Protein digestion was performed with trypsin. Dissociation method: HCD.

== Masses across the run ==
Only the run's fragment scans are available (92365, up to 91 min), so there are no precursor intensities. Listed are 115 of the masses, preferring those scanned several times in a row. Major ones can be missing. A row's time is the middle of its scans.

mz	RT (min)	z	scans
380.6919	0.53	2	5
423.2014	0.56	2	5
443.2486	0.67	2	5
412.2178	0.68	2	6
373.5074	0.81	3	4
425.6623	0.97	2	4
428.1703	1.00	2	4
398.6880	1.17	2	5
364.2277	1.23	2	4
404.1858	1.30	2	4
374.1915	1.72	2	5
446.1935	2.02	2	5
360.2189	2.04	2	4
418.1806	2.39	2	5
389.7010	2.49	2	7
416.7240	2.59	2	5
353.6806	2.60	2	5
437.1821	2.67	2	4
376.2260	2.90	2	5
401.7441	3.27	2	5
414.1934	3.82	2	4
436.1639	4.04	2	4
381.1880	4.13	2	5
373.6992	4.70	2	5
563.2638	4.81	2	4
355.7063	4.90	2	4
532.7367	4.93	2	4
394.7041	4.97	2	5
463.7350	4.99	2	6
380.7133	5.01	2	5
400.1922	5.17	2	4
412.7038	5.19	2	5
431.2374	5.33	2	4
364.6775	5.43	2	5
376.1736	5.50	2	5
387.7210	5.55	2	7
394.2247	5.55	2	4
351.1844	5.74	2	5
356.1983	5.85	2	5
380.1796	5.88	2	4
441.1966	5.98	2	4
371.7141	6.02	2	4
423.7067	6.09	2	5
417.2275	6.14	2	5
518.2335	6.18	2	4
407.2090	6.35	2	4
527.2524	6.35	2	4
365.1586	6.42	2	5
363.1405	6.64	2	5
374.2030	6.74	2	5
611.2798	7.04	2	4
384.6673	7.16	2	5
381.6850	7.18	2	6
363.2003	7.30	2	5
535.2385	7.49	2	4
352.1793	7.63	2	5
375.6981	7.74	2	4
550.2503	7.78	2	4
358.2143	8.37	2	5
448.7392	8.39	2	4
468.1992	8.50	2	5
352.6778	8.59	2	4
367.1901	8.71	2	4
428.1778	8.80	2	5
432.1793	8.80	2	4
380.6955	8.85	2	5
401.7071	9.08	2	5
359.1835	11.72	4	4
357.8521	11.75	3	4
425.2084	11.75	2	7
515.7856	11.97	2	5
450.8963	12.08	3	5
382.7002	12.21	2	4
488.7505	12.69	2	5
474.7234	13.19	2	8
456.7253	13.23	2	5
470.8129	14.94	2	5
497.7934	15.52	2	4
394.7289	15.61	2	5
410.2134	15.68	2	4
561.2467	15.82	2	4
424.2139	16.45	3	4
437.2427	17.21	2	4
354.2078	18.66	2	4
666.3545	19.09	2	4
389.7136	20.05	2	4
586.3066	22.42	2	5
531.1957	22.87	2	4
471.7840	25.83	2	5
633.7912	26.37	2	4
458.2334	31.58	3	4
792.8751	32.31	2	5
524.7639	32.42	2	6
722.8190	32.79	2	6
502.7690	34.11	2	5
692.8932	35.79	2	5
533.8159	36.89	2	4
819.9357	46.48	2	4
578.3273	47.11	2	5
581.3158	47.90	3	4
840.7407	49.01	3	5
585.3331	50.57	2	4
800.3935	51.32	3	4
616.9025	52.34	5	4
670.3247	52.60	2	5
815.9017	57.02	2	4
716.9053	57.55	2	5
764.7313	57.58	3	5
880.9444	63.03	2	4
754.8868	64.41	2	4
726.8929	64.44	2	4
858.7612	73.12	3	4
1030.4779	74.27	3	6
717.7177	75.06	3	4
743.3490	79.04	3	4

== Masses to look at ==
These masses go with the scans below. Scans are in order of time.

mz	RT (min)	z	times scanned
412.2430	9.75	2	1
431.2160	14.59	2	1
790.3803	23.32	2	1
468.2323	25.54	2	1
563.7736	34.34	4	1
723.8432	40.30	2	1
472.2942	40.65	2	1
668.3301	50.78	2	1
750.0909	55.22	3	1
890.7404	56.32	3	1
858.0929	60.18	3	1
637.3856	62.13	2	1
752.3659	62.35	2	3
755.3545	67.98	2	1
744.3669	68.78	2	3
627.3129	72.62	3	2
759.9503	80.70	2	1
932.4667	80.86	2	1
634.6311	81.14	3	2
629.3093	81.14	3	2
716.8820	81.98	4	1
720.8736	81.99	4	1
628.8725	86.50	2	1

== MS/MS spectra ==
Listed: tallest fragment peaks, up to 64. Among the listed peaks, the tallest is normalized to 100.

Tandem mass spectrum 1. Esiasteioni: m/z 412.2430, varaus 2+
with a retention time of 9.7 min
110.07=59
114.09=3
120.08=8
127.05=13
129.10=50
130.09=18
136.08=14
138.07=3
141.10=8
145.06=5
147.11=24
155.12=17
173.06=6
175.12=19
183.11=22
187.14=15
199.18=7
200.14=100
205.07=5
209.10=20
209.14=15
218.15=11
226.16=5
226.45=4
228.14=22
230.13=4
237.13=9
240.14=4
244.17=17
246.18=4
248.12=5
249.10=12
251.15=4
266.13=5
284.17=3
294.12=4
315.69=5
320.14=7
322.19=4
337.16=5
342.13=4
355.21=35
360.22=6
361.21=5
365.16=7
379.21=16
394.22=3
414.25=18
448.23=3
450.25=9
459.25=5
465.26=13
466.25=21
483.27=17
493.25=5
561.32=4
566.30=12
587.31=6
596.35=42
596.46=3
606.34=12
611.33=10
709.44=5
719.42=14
Peptide: NLIQHAK
Match probability: 0.95
Assigned peaks: y1 (147.11) | y2 (218.15) | y3 (355.21) | y4 (483.27) | y5 (596.35) | y6 (709.44) | b2 (228.14) | b5 (606.34) | y1-18 (129.10) | y1-17 (130.09) | y4-18 (465.26) | y4-17 (466.25) | a2 (200.14) | internal-HA (209.10) | internal-QH (266.13) | internal-QHA (337.16) | internal-IQH (379.21) | internal-IQHA (450.25) | immonium H (110.07)

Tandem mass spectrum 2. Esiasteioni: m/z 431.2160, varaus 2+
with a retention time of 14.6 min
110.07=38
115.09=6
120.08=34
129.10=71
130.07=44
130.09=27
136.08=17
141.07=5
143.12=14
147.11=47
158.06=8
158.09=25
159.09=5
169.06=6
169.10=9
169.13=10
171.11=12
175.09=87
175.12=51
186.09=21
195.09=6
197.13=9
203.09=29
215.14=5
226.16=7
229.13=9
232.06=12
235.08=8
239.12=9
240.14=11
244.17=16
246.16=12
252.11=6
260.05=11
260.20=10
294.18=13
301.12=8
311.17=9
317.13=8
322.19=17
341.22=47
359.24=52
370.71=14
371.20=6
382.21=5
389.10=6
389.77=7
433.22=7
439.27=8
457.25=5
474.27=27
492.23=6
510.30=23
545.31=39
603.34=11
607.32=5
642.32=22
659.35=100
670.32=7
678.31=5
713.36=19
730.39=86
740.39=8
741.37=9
Peptide: MANADIAR
Match probability: 0.50
Close rivals: MANADLAR (0.50)
Assigned peaks, taking the likeliest candidate: y1 (175.12) | y2 (246.16) | y3 (359.24) | y4 (474.27) | y5 (545.31) | y6 (659.35) | y7 (730.39) | b2 (203.09) | b3 (317.13) | y1-17 (158.09) | y2-17 (229.13) | y4-17 (457.25) | y6-17 (642.32) | y7-17 (713.36) | a2 (175.09) | internal-AN (186.09) | internal-NAD (301.12)

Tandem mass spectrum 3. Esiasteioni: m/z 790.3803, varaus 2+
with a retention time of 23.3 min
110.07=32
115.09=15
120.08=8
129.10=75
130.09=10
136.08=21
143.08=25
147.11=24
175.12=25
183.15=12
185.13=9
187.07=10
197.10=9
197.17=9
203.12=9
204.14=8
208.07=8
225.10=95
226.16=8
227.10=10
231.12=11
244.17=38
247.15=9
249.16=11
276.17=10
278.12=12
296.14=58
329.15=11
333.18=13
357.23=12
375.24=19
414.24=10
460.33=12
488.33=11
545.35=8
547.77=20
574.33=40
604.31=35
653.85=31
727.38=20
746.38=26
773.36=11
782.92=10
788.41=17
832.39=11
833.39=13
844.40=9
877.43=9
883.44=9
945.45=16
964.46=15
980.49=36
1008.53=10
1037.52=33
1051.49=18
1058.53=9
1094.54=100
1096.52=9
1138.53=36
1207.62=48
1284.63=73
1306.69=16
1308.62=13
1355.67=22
Peptide: SHAPELTAGYYNTR
Match probability: 0.99
Assigned peaks: y1 (175.12) | y6 (773.36) | y7 (844.40) | y8 (945.45) | y9 (1058.53) | y11 (1284.63) | y12 (1355.67) | b2 (225.10) | b3 (296.14) | b3-18 (278.12) | a2 (197.10) | immonium H (110.07) | immonium Y (136.08)

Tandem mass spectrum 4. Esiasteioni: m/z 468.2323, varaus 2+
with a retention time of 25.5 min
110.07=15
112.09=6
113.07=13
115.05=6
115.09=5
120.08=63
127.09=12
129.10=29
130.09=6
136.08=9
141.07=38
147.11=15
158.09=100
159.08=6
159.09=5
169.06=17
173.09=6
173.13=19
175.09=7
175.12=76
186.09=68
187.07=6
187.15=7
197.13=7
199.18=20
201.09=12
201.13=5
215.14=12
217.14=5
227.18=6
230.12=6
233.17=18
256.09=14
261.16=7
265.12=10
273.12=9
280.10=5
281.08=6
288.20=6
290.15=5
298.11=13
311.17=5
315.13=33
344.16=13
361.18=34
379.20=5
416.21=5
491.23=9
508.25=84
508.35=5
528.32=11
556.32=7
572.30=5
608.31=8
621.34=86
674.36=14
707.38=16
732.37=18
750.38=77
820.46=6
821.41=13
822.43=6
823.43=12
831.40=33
Peptide: NAELFADR
Match probability: 0.99
Assigned peaks: y1 (175.12) | y2 (290.15) | y3 (361.18) | y4 (508.25) | y5 (621.34) | y5^2 (311.17) | y6 (750.38) | y7 (821.41) | b2 (186.09) | b3 (315.13) | y2-17 (273.12) | y3-17 (344.16) | y4-17 (491.23) | y6-18 (732.37) | b2-17 (169.06) | b3-17 (298.11) | a2 (158.09) | internal-AD-28 (159.08) | internal-AE-28 (173.09) | internal-AD (187.07) | internal-AE (201.09) | internal-LF-28 (233.17) | internal-LF (261.16) | immonium R-17 (112.09) | immonium F (120.08)

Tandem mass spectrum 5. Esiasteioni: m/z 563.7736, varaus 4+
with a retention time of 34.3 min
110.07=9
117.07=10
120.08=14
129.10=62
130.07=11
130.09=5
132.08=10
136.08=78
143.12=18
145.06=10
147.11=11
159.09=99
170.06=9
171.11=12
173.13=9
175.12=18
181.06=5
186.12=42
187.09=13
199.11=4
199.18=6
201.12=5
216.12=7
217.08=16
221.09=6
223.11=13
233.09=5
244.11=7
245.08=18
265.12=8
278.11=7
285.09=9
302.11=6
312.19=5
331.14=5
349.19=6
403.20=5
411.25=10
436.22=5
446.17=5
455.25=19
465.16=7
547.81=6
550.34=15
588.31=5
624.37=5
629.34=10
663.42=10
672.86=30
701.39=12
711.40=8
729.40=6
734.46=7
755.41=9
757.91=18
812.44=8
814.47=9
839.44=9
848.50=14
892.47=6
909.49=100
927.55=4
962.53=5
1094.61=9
Peptide: SGWDEYGISYGKPTSNVHVR
Match probability: 0.99
Assigned peaks: y1 (175.12) | y3 (411.25) | y6 (711.40) | y7 (812.44) | y8 (909.49) | y8^2 (455.25) | y10 (1094.61) | y10^2 (547.81) | y11^2 (629.34) | y12^2 (672.86) | y13^2 (729.40) | y14^2 (757.91) | y15^2 (839.44) | b2 (145.06) | b3 (331.14) | b4 (446.17) | y8-17 (892.47) | a2 (117.07) | internal-GI-28 (143.12) | internal-GI (171.11) | internal-IS-28 (173.13) | internal-GK (186.12) | internal-PT (199.11) | internal-IS (201.12) | internal-DE-28 (217.08) | internal-YG (221.09) | internal-GW (244.11) | internal-DE (245.08) | internal-WD (302.11) | internal-YGK (349.19) | internal-SYGK (436.22) | internal-DEYG (465.16) | immonium H (110.07) | immonium Y (136.08) | immonium W (159.09)

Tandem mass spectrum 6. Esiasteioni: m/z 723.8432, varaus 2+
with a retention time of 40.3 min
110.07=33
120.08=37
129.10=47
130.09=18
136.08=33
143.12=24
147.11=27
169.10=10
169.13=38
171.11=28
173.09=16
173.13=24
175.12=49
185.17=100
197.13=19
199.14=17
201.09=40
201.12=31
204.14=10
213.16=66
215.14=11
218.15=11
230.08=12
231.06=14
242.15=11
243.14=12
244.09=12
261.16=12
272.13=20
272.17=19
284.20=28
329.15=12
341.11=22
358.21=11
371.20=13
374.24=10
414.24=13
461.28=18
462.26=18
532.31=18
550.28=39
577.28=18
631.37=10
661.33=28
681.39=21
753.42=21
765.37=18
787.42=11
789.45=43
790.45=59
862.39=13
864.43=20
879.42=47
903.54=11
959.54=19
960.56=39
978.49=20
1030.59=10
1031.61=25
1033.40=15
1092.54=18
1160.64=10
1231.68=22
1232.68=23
Peptide: no reliable match

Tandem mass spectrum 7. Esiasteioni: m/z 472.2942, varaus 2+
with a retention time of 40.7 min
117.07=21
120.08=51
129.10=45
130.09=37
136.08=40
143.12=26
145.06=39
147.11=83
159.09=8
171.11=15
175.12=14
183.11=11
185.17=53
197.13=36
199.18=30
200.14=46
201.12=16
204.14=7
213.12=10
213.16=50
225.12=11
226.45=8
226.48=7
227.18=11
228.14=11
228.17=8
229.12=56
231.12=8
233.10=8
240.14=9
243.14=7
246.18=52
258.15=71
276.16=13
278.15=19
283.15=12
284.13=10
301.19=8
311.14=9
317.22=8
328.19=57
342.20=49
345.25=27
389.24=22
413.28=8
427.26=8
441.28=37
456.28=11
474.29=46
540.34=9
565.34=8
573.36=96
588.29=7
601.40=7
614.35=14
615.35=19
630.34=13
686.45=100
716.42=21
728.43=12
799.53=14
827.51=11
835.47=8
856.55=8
Peptide: SGLLVEVVK
Match probability: 0.99
Assigned peaks: y1 (147.11) | y2 (246.18) | y3 (345.25) | y4 (474.29) | y5 (573.36) | y6 (686.45) | y7 (799.53) | y8 (856.55) | b2 (145.06) | b3 (258.15) | y1-18 (129.10) | y1-17 (130.09) | y2-18 (228.17) | y4-18 (456.28) | b3-18 (240.14) | a2 (117.07) | internal-VEV (328.19) | internal-LVE (342.20) | internal-VEVV (427.26)

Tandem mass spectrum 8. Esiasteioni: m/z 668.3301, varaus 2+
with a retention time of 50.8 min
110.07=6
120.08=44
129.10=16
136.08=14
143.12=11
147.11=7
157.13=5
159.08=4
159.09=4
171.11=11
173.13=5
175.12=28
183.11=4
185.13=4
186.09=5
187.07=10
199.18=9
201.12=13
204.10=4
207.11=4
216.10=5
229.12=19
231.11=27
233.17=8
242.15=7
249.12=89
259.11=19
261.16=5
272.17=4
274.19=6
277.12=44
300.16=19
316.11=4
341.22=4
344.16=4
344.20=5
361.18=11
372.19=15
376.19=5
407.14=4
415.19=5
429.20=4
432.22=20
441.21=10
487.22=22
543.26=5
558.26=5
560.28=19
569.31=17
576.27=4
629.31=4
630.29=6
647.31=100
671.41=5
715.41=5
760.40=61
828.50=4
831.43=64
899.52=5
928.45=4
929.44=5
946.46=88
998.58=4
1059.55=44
Peptide: EFLDALSQAGER
Match probability: 0.99
Assigned peaks: y1 (175.12) | y3 (361.18) | y4 (432.22) | y5 (560.28) | y6 (647.31) | y7 (760.40) | y8 (831.43) | y9 (946.46) | y10 (1059.55) | b2 (277.12) | b5 (576.27) | y3-17 (344.16) | y4-17 (415.19) | y5-17 (543.26) | y6-18 (629.31) | y9-18 (928.45) | y9-17 (929.44) | b2-18 (259.11) | b3-18 (372.19) | b4-18 (487.22) | b5-18 (558.26) | a2 (249.12) | internal-AL-28 (157.13) | internal-DA-28 (159.08) | internal-LS-28 (173.13) | internal-LS-18 (183.11) | internal-AL (185.13) | internal-DA (187.07) | internal-LS (201.12) | internal-SQ (216.10) | internal-LD (229.12) | internal-FL-28 (233.17) | internal-FL (261.16) | internal-LDA (300.16) | internal-FLD (376.19) | immonium F (120.08)

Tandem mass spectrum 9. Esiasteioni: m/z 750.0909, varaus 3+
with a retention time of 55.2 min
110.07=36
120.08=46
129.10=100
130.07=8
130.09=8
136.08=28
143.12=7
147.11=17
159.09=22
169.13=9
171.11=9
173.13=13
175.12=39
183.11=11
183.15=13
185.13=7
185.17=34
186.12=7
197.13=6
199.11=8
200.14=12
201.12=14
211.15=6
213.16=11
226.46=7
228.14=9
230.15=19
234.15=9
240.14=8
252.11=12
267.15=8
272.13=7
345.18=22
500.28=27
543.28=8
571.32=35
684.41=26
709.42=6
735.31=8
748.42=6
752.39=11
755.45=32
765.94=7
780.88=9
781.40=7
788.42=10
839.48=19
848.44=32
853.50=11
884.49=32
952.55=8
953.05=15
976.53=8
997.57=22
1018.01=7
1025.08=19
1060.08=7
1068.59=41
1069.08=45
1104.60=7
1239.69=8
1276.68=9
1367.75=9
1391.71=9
Peptide: TKDPTPIKQELLEAIAPLDR
Match probability: 0.99
Assigned peaks: y1 (175.12) | y4 (500.28) | y5 (571.32) | y6 (684.41) | y7 (755.45) | y8 (884.49) | y9 (997.57) | y11 (1239.69) | y12 (1367.75) | y13^2 (748.42) | y15^2 (853.50) | y17^2 (952.55) | b2 (230.15) | b3 (345.18) | b5 (543.28) | b15^2 (839.48) | y17^2 M+1 (953.05)

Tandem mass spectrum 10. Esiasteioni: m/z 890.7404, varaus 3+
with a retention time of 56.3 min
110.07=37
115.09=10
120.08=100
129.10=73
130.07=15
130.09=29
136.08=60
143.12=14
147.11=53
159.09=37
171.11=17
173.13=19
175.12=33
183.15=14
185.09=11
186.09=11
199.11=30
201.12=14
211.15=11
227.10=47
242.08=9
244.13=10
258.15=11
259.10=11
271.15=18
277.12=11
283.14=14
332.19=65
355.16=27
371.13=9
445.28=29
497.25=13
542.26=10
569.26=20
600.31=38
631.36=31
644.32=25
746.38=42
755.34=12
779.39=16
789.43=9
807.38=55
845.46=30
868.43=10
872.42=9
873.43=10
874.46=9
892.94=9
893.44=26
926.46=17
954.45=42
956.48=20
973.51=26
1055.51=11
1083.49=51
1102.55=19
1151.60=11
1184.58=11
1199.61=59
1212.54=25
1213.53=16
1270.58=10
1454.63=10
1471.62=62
Peptide: GGRPEFYFEEGSDPEQVDWIGQK
Match probability: 0.99
Assigned peaks: y1 (147.11) | y3 (332.19) | y4 (445.28) | y5 (631.36) | y6 (746.38) | y7 (845.46) | y8 (973.51) | y9 (1102.55) | y10 (1199.61) | y10^2 (600.31) | b3 (271.15) | b5 (497.25) | b6 (644.32) | b7 (807.38) | b8 (954.45) | b9 (1083.49) | b9^2 (542.26) | b10 (1212.54) | b13 (1471.62) | y1-18 (129.10) | y1-17 (130.09) | y2-17 (258.15) | y8-17 (956.48) | a7 (779.39) | a8 (926.46) | internal-IG-28 (143.12) | internal-IG (171.11) | internal-GQ (186.09) | internal-PE-28 (199.11) | internal-PE (227.10) | internal-EE (259.10) | internal-EF (277.12) | internal-PEQ (355.16) | internal-PEQVD (569.26) | internal-PEQVDW (755.34) | immonium F (120.08) | immonium Y (136.08) | immonium W (159.09)

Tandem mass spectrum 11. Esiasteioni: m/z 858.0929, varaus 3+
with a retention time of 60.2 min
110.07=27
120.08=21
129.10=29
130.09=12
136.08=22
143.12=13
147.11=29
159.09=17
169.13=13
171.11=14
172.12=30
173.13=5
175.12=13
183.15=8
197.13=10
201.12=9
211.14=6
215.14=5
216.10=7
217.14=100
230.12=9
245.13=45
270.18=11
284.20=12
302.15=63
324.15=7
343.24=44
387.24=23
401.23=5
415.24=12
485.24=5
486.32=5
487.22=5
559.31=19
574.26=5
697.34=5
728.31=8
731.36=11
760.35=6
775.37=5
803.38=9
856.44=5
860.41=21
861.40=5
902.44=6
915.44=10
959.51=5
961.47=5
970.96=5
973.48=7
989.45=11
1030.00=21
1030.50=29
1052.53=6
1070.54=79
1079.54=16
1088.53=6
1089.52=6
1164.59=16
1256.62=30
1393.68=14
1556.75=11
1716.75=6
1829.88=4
Peptide: MLGLVTQSSVYHWPIEGDSEPVK
Match probability: 0.99
Assigned peaks: y1 (147.11) | y3 (343.24) | y5 (559.31) | y7 (731.36) | y8 (860.41) | y9 (973.48) | y10 (1070.54) | y11 (1256.62) | y12 (1393.68) | y12^2 (697.34) | y13 (1556.75) | y16 (1829.88) | y16^2 (915.44) | y18^2 (1030.00) | y19^2 (1079.54) | y21^2 (1164.59) | b2 (245.13) | b3 (302.15) | b4 (415.24) | y1-18 (129.10) | y1-17 (130.09) | y10-18 (1052.53) | y17-17^2 (970.96) | a2 (217.14) | a4 (387.24) | internal-LG-28 (143.12) | internal-PV-28 (169.13) | internal-LG (171.11) | internal-PI-28 (183.15) | internal-PV (197.13) | internal-VT (201.12) | internal-PI (211.14) | internal-QS (216.10) | internal-TQ (230.12) | internal-GLV (270.18) | internal-LGL (284.20) | internal-HW (324.15) | immonium H (110.07) | immonium Y (136.08) | immonium W (159.09) | y18^2 M+1 (1030.50)

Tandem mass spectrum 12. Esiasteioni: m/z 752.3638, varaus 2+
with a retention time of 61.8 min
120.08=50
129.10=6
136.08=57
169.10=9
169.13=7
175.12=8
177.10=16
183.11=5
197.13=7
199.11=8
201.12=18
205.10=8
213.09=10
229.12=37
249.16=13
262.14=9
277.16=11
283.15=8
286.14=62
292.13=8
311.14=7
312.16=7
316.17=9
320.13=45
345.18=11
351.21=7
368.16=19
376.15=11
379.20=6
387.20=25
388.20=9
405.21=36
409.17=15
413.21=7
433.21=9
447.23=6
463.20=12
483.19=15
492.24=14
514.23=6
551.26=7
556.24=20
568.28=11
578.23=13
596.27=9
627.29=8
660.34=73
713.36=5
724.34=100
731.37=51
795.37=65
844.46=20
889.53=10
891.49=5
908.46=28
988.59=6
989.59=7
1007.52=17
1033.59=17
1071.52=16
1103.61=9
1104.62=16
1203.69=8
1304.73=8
Peptide: no reliable match

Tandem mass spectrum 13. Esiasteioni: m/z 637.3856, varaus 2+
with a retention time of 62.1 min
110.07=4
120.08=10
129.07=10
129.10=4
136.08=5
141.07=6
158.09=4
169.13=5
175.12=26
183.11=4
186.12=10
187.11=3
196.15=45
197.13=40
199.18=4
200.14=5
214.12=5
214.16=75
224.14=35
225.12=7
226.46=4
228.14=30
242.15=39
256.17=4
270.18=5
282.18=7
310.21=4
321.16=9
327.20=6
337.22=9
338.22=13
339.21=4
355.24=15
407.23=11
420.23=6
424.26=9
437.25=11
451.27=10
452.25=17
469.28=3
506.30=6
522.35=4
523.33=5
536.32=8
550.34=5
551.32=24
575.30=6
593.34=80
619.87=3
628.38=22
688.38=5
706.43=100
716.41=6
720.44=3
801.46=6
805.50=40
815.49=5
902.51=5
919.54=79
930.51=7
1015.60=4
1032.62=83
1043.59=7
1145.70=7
Peptide: QLLNVLGVVYR
Match probability: 0.99
Assigned peaks: y1 (175.12) | y3 (437.25) | y4 (536.32) | y5 (593.34) | y6 (706.43) | y7 (805.50) | y8 (919.54) | y9 (1032.62) | y10 (1145.70) | b2 (242.15) | b3 (355.24) | b4 (469.28) | y1-17 (158.09) | y2-17 (321.16) | y3-17 (420.23) | y8-17 (902.51) | y9-17 (1015.60) | b2-18 (224.14) | b2-17 (225.12) | b3-18 (337.22) | b4-18 (451.27) | b4-17 (452.25) | b5-18 (550.34) | b5-17 (551.32) | b7-18 (720.44) | a2 (214.16) | precursor-18^2 (628.38) | internal-NV-28 (186.12) | internal-LN-28 (200.14) | internal-NV (214.12) | internal-LN (228.14) | internal-GVV (256.17) | internal-VLG (270.18) | internal-LNV (327.20) | immonium Y (136.08)

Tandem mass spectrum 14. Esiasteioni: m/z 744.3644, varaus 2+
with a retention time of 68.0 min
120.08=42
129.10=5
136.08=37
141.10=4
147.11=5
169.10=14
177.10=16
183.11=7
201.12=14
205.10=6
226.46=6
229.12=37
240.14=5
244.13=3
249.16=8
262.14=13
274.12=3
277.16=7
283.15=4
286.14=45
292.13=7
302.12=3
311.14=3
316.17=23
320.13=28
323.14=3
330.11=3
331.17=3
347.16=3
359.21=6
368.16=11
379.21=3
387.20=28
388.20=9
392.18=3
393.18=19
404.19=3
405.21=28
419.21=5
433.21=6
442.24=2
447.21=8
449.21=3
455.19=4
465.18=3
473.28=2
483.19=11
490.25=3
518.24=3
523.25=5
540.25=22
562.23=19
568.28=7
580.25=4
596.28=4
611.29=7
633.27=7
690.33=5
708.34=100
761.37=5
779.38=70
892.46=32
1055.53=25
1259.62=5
Peptide: LDGFYIAPAFMDK
Match probability: 0.99
Assigned peaks: y1 (147.11) | y2 (262.14) | y3 (393.18) | y4 (540.25) | y5 (611.29) | y6 (708.34) | y7 (779.38) | y8 (892.46) | y9 (1055.53) | y11 (1259.62) | b2 (229.12) | b3 (286.14) | b4 (433.21) | b5 (596.28) | y1-18 (129.10) | y2-18 (244.13) | y6-18 (690.33) | y7-18 (761.37) | a2 (201.12) | a4 (405.21) | a5 (568.28) | internal-AP-28 (141.10) | internal-AP (169.10) | internal-GF-28 (177.10) | internal-GF (205.10) | internal-APA (240.14) | internal-YI-28 (249.16) | internal-YI (277.16) | internal-FY-28 (283.15) | internal-FY (311.14) | internal-PAF (316.17) | internal-DGF (320.13) | internal-GFY (368.16) | internal-APAF (387.20) | internal-PAFM (447.21) | internal-AFMD (465.18) | internal-DGFY (483.19) | internal-PAFMD (562.23) | immonium F (120.08) | immonium Y (136.08)

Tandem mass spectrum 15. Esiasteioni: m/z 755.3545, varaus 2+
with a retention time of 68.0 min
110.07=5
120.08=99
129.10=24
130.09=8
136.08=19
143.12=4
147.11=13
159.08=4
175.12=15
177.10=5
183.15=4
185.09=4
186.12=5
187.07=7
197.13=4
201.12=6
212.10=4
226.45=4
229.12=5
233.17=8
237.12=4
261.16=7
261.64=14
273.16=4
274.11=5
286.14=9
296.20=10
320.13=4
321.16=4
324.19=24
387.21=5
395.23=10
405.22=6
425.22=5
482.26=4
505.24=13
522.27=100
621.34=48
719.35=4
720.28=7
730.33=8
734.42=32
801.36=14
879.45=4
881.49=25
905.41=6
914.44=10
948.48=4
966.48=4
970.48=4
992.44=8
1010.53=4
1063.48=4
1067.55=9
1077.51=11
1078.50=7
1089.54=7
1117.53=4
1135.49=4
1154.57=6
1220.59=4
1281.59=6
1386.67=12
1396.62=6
Against scan 14, the neutral mass is about 21.98 Da heavier. Recurring here: that scan's b2, b3 and y1. Shifted by that mass: scan 14's y6 to 730.33, y7 to 801.36, y8 to 914.44, y9 to 1077.51, y11 to 1281.59.
Peptide: LDGFYIAPAFMDK plus a sodium ion in place of a proton (+21.982 Da), site not determined
Match probability: 0.90
Assigned peaks: y1 (147.11) | y6 (730.33) | y7 (801.36) | y8 (914.44) | y9 (1077.51) | y11 (1281.59) | y12 (1396.62) | b2 (229.12) | b3 (286.14) | b9 (948.48) | y1-18 (129.10) | y1-17 (130.09) | a2 (201.12) | internal-DGF (320.13) | internal-APAF (387.21) | immonium F (120.08) | immonium Y (136.08)

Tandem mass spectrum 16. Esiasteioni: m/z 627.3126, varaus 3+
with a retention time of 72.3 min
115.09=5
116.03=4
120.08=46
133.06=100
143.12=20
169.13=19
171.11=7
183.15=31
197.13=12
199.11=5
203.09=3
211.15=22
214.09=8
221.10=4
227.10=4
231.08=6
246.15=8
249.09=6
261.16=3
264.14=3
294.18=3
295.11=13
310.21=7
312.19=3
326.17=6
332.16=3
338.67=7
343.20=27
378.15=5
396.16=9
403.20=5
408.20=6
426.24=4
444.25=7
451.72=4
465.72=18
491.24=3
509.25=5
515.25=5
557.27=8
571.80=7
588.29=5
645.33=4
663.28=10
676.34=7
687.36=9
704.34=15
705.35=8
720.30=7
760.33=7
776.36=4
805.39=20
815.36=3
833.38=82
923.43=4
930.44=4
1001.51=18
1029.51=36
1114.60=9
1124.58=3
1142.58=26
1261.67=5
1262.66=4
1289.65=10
Peptide: GIDRDFEPVLFM(ox)TPLN
Match probability: 0.99
Assigned peaks: y1 (133.06) | y2 (246.15) | y3 (343.20) | y4 (444.25) | b2 (171.11) | b5 (557.27) | b6 (704.34) | b7 (833.38) | b8 (930.44) | b8^2 (465.72) | b9 (1029.51) | b9^2 (515.25) | b10 (1142.58) | b10^2 (571.80) | b11 (1289.65) | b11^2 (645.33) | y1-17 (116.03) | y3-17 (326.17) | y4-18 (426.24) | b7-18 (815.36) | b10-18 (1124.58) | a2 (143.12) | a6 (676.34) | a7 (805.39) | a9 (1001.51) | a10 (1114.60) | internal-PV-28 (169.13) | internal-PL-28 (183.15) | internal-PV (197.13) | internal-TP (199.11) | internal-PL (211.15) | internal-M(ox)T-28 (221.10) | internal-EP (227.10) | internal-M(ox)T-18 (231.08) | internal-M(ox)T (249.09) | internal-LF (261.16) | internal-TPL-18 (294.18) | internal-FM(ox) (295.11) | internal-PVL (310.21) | internal-TPL (312.19) | internal-FM(ox)T-18 (378.15) | internal-FM(ox)T (396.16) | internal-LFM(ox) (408.20) | immonium F (120.08)

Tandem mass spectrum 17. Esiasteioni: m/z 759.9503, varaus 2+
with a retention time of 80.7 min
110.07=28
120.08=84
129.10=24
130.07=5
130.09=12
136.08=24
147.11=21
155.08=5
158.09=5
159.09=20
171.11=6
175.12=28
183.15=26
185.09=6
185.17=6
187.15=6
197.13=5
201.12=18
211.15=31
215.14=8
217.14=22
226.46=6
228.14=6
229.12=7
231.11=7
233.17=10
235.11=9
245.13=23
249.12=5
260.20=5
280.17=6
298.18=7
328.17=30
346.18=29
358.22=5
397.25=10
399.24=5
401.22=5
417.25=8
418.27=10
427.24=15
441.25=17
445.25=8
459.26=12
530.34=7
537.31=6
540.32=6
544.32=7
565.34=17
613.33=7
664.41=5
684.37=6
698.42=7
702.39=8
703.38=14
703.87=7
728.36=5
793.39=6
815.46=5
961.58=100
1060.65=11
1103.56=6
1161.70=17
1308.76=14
Peptide: LPFTVPSLVFSALK
Match probability: 0.99
Assigned peaks: y1 (147.11) | y2 (260.20) | y4 (418.27) | y5 (565.34) | y6 (664.41) | y9 (961.58) | y10 (1060.65) | y11 (1161.70) | y12 (1308.76) | b2 (211.15) | b3 (358.22) | b4 (459.26) | y1-18 (129.10) | y1-17 (130.09) | b4-18 (441.25) | b5-18 (540.32) | a2 (183.15) | internal-PS (185.09) | internal-VP (197.13) | internal-TV (201.12) | internal-PF-28 (217.14) | internal-FT-18 (231.11) | internal-FS (235.11) | internal-PF (245.13) | internal-FT (249.12) | internal-TVP-18 (280.17) | internal-TVP (298.18) | internal-PFT-18 (328.17) | internal-PFT (346.18) | internal-VPSL (397.25) | internal-PFTV (445.25) | internal-PSLVF (544.32) | immonium F (120.08)

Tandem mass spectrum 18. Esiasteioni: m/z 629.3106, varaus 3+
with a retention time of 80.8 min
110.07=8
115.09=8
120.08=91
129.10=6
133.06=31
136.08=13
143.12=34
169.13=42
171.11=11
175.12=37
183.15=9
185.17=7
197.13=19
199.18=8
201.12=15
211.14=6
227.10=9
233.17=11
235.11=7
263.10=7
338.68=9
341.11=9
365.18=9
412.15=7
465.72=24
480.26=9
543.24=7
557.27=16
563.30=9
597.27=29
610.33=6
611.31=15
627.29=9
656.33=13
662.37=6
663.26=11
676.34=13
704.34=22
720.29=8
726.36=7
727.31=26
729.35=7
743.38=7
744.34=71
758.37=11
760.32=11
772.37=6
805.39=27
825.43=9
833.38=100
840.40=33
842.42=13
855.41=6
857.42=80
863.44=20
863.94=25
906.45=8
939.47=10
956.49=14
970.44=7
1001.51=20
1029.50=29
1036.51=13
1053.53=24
Peptide: unknown

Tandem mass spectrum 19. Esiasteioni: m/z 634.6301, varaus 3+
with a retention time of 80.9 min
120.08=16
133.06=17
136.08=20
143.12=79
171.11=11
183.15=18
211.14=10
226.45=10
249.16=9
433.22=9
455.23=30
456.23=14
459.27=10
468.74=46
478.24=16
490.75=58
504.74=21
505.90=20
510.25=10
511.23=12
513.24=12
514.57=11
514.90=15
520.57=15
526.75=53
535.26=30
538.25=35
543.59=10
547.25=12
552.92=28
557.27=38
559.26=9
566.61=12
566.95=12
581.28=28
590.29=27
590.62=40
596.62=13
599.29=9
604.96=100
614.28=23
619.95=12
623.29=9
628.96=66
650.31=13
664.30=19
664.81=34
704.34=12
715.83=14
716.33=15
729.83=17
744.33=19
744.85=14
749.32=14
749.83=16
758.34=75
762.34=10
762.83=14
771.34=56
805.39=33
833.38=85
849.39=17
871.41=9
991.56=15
Peptide: GIDRDFEPVLFMTPLN with a calcium ion in place of two protons (+37.947 Da); the site is not settled
Match probability: 0.40
Assigned peaks: y1 (133.06) | b2 (171.11) | b5 (557.27) | b6 (704.34) | b11^2 (664.30) | b12^2 (729.83) | b13-18^2 (771.34) | a2 (143.12) | precursor-17^3 (628.96) | immonium F (120.08)

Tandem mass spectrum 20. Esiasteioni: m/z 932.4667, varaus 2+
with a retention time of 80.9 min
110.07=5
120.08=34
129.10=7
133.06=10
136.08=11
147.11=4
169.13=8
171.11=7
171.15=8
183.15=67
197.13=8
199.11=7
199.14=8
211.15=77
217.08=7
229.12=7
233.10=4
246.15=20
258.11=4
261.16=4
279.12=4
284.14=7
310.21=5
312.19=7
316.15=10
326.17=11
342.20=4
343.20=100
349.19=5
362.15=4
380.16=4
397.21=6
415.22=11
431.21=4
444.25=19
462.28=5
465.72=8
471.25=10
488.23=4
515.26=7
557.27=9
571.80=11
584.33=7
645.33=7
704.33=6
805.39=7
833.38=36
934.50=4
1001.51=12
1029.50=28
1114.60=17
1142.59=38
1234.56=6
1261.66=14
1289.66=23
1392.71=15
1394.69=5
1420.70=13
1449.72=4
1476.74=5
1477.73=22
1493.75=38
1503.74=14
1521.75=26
Relative to scan 16, this peptide measures about 16.00 Da lighter. Shared peaks include that scan's b10, b10^2, b11, b11^2, y1, y2, y3 and y4.
Peptide: GIDRDFEPVLFMTPLN
Match probability: 0.99
Assigned peaks: y1 (133.06) | y2 (246.15) | y3 (343.20) | y4 (444.25) | y8 (934.50) | b2 (171.11) | b5 (557.27) | b6 (704.33) | b7 (833.38) | b8^2 (465.72) | b9 (1029.50) | b9^2 (515.26) | b10 (1142.59) | b10^2 (571.80) | b11 (1289.66) | b11^2 (645.33) | b12 (1420.70) | b13 (1521.75) | y2-17 (229.12) | y3-17 (326.17) | b13-18 (1503.74) | a7 (805.39) | a9 (1001.51) | a10 (1114.60) | a11 (1261.66) | a12 (1392.71) | a13 (1493.75) | internal-PV-28 (169.13) | internal-PL-28 (183.15) | internal-PV (197.13) | internal-TP (199.11) | internal-PL (211.15) | internal-MT (233.10) | internal-LF (261.16) | internal-FM (279.12) | internal-PVL (310.21) | internal-TPL (312.19) | internal-FMT-18 (362.15) | internal-FMT (380.16) | immonium F (120.08)

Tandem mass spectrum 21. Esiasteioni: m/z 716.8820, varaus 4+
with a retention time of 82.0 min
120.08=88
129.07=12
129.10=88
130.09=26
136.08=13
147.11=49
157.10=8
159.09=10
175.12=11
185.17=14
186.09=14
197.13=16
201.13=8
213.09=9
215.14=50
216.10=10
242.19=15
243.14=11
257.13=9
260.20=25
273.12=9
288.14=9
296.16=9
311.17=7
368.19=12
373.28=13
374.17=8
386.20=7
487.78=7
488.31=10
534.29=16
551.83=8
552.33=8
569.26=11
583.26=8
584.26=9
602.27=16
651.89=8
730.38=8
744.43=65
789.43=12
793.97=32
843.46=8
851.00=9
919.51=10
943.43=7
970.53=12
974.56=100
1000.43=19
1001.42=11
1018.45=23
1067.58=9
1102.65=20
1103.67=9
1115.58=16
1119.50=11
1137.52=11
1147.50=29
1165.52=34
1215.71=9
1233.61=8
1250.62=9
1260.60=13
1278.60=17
Peptide: ELAAQPDVDGFLVGGASLKPEFIDIIK plus a sodium ion in place of a proton (+21.982 Da), site not determined
Match probability: 0.40
Assigned peaks: y1 (147.11) | y2 (260.20) | y3 (373.28) | y4 (488.31) | y8 (974.56) | y8^2 (487.78) | y9 (1102.65) | y9^2 (551.83) | y11^2 (651.89) | y14^2 (744.43) | y15^2 (793.97) | b2 (243.14) | b10 (1018.45) | b11 (1165.52) | b12 (1278.60) | y1-18 (129.10) | y1-17 (130.09) | y2-18 (242.19) | b3-18 (296.16) | b9-18 (943.43) | b10-18 (1000.43) | b10-17 (1001.42) | b11-18 (1147.50) | b12-18 (1260.60) | a2 (215.14) | a11 (1137.52) | internal-GA (129.07) | internal-VG (157.10) | internal-GGA (186.09) | internal-SL (201.13) | internal-GAS (216.10) | internal-GGAS (273.12) | internal-AAQP (368.19) | internal-PEF (374.17) | immonium F (120.08) | y9^2 M+1 (552.33)

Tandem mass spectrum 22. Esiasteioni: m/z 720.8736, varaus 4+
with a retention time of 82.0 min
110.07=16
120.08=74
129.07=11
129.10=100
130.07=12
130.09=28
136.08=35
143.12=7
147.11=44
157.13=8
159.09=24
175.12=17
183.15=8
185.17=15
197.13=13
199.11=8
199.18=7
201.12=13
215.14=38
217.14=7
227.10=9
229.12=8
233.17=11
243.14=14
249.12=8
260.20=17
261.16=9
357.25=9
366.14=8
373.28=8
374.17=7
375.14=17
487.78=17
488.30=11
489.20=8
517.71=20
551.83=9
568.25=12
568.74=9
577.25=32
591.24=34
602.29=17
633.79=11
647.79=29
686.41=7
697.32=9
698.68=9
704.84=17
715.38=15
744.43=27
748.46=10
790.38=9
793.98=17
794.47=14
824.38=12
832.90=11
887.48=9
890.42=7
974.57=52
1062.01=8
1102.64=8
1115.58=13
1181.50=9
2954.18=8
Peptide: ELAAQPDVDGFLVGGASLKPEFIDIIK with a calcium ion in place of two protons (+37.947 Da) (unlocalised)
Match probability: 0.40
Assigned peaks: y1 (147.11) | y2 (260.20) | y3 (373.28) | y6 (748.46) | y8 (974.57) | y8^2 (487.78) | y9 (1102.64) | y9^2 (551.83) | y14^2 (744.43) | y15^2 (793.98) | b2 (243.14) | b11 (1181.50) | y1-18 (129.10) | y1-17 (130.09) | a2 (215.14) | internal-PEF (374.17) | internal-PEFID (602.29) | immonium F (120.08)

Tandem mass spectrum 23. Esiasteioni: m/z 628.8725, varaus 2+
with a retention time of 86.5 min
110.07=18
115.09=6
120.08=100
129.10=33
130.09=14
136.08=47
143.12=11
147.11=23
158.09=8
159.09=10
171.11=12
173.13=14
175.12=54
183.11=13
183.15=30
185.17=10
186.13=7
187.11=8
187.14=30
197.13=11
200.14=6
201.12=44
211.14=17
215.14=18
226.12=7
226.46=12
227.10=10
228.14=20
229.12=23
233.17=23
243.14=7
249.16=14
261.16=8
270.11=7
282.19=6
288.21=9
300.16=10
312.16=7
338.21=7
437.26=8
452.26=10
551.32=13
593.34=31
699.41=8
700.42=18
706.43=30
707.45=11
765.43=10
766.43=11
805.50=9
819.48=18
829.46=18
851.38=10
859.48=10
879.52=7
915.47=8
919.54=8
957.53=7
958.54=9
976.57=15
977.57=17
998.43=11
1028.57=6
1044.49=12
Compared with scan 13, this peptide measures about 17.03 Da lighter. Shared peaks include that scan's y1, y3, y5, y6 and y7. Shifted by that mass: scan 13's b3 to 338.21, b4 to 452.26.
Peptide: (pyro)-QLLNVLGVVYR
Match probability: 0.99
Assigned peaks: y1 (175.12) | y3 (437.26) | y5 (593.34) | y6 (706.43) | y7 (805.50) | b3 (338.21) | b4 (452.26) | b5 (551.32) | b9 (919.54) | y1-17 (158.09) | a2 (197.13) | immonium Y (136.08)

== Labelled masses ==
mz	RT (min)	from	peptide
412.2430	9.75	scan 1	NLIQHAK
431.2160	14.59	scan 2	MANADIAR (I or L uncertain)
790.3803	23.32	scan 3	SHAPELTAGYYNTR
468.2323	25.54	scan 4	NAELFADR
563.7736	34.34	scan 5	SGWDEYGISYGKPTSNVHVR
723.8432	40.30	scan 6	not assigned
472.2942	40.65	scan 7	SGLLVEVVK
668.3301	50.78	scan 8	EFLDALSQAGER
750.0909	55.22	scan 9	TKDPTPIKQELLEAIAPLDR
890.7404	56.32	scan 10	GGRPEFYFEEGSDPEQVDWIGQK
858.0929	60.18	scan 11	MLGLVTQSSVYHWPIEGDSEPVK
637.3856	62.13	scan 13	QLLNVLGVVYR
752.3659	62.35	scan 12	not assigned
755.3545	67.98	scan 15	LDGFYIAPAFMDK + a sodium ion in place of a proton (+21.982 Da) (site open)
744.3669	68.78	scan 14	LDGFYIAPAFMDK
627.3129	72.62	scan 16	GIDRDFEPVLFM(ox)TPLN
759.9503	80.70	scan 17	LPFTVPSLVFSALK
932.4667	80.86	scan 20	GIDRDFEPVLFMTPLN
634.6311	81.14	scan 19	GIDRDFEPVLFMTPLN and a calcium ion in place of two protons (+37.947 Da), position not fixed by the fragments (only a guess)
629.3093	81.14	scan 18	not assigned
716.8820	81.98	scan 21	ELAAQPDVDGFLVGGASLKPEFIDIIK with a sodium ion in place of a proton (+21.982 Da) (unlocalised) (only a guess)
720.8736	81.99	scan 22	ELAAQPDVDGFLVGGASLKPEFIDIIK, carrying a calcium ion in place of two protons (+37.947 Da) at an undetermined site (only a guess)
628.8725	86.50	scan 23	(pyro)-QLLNVLGVVYR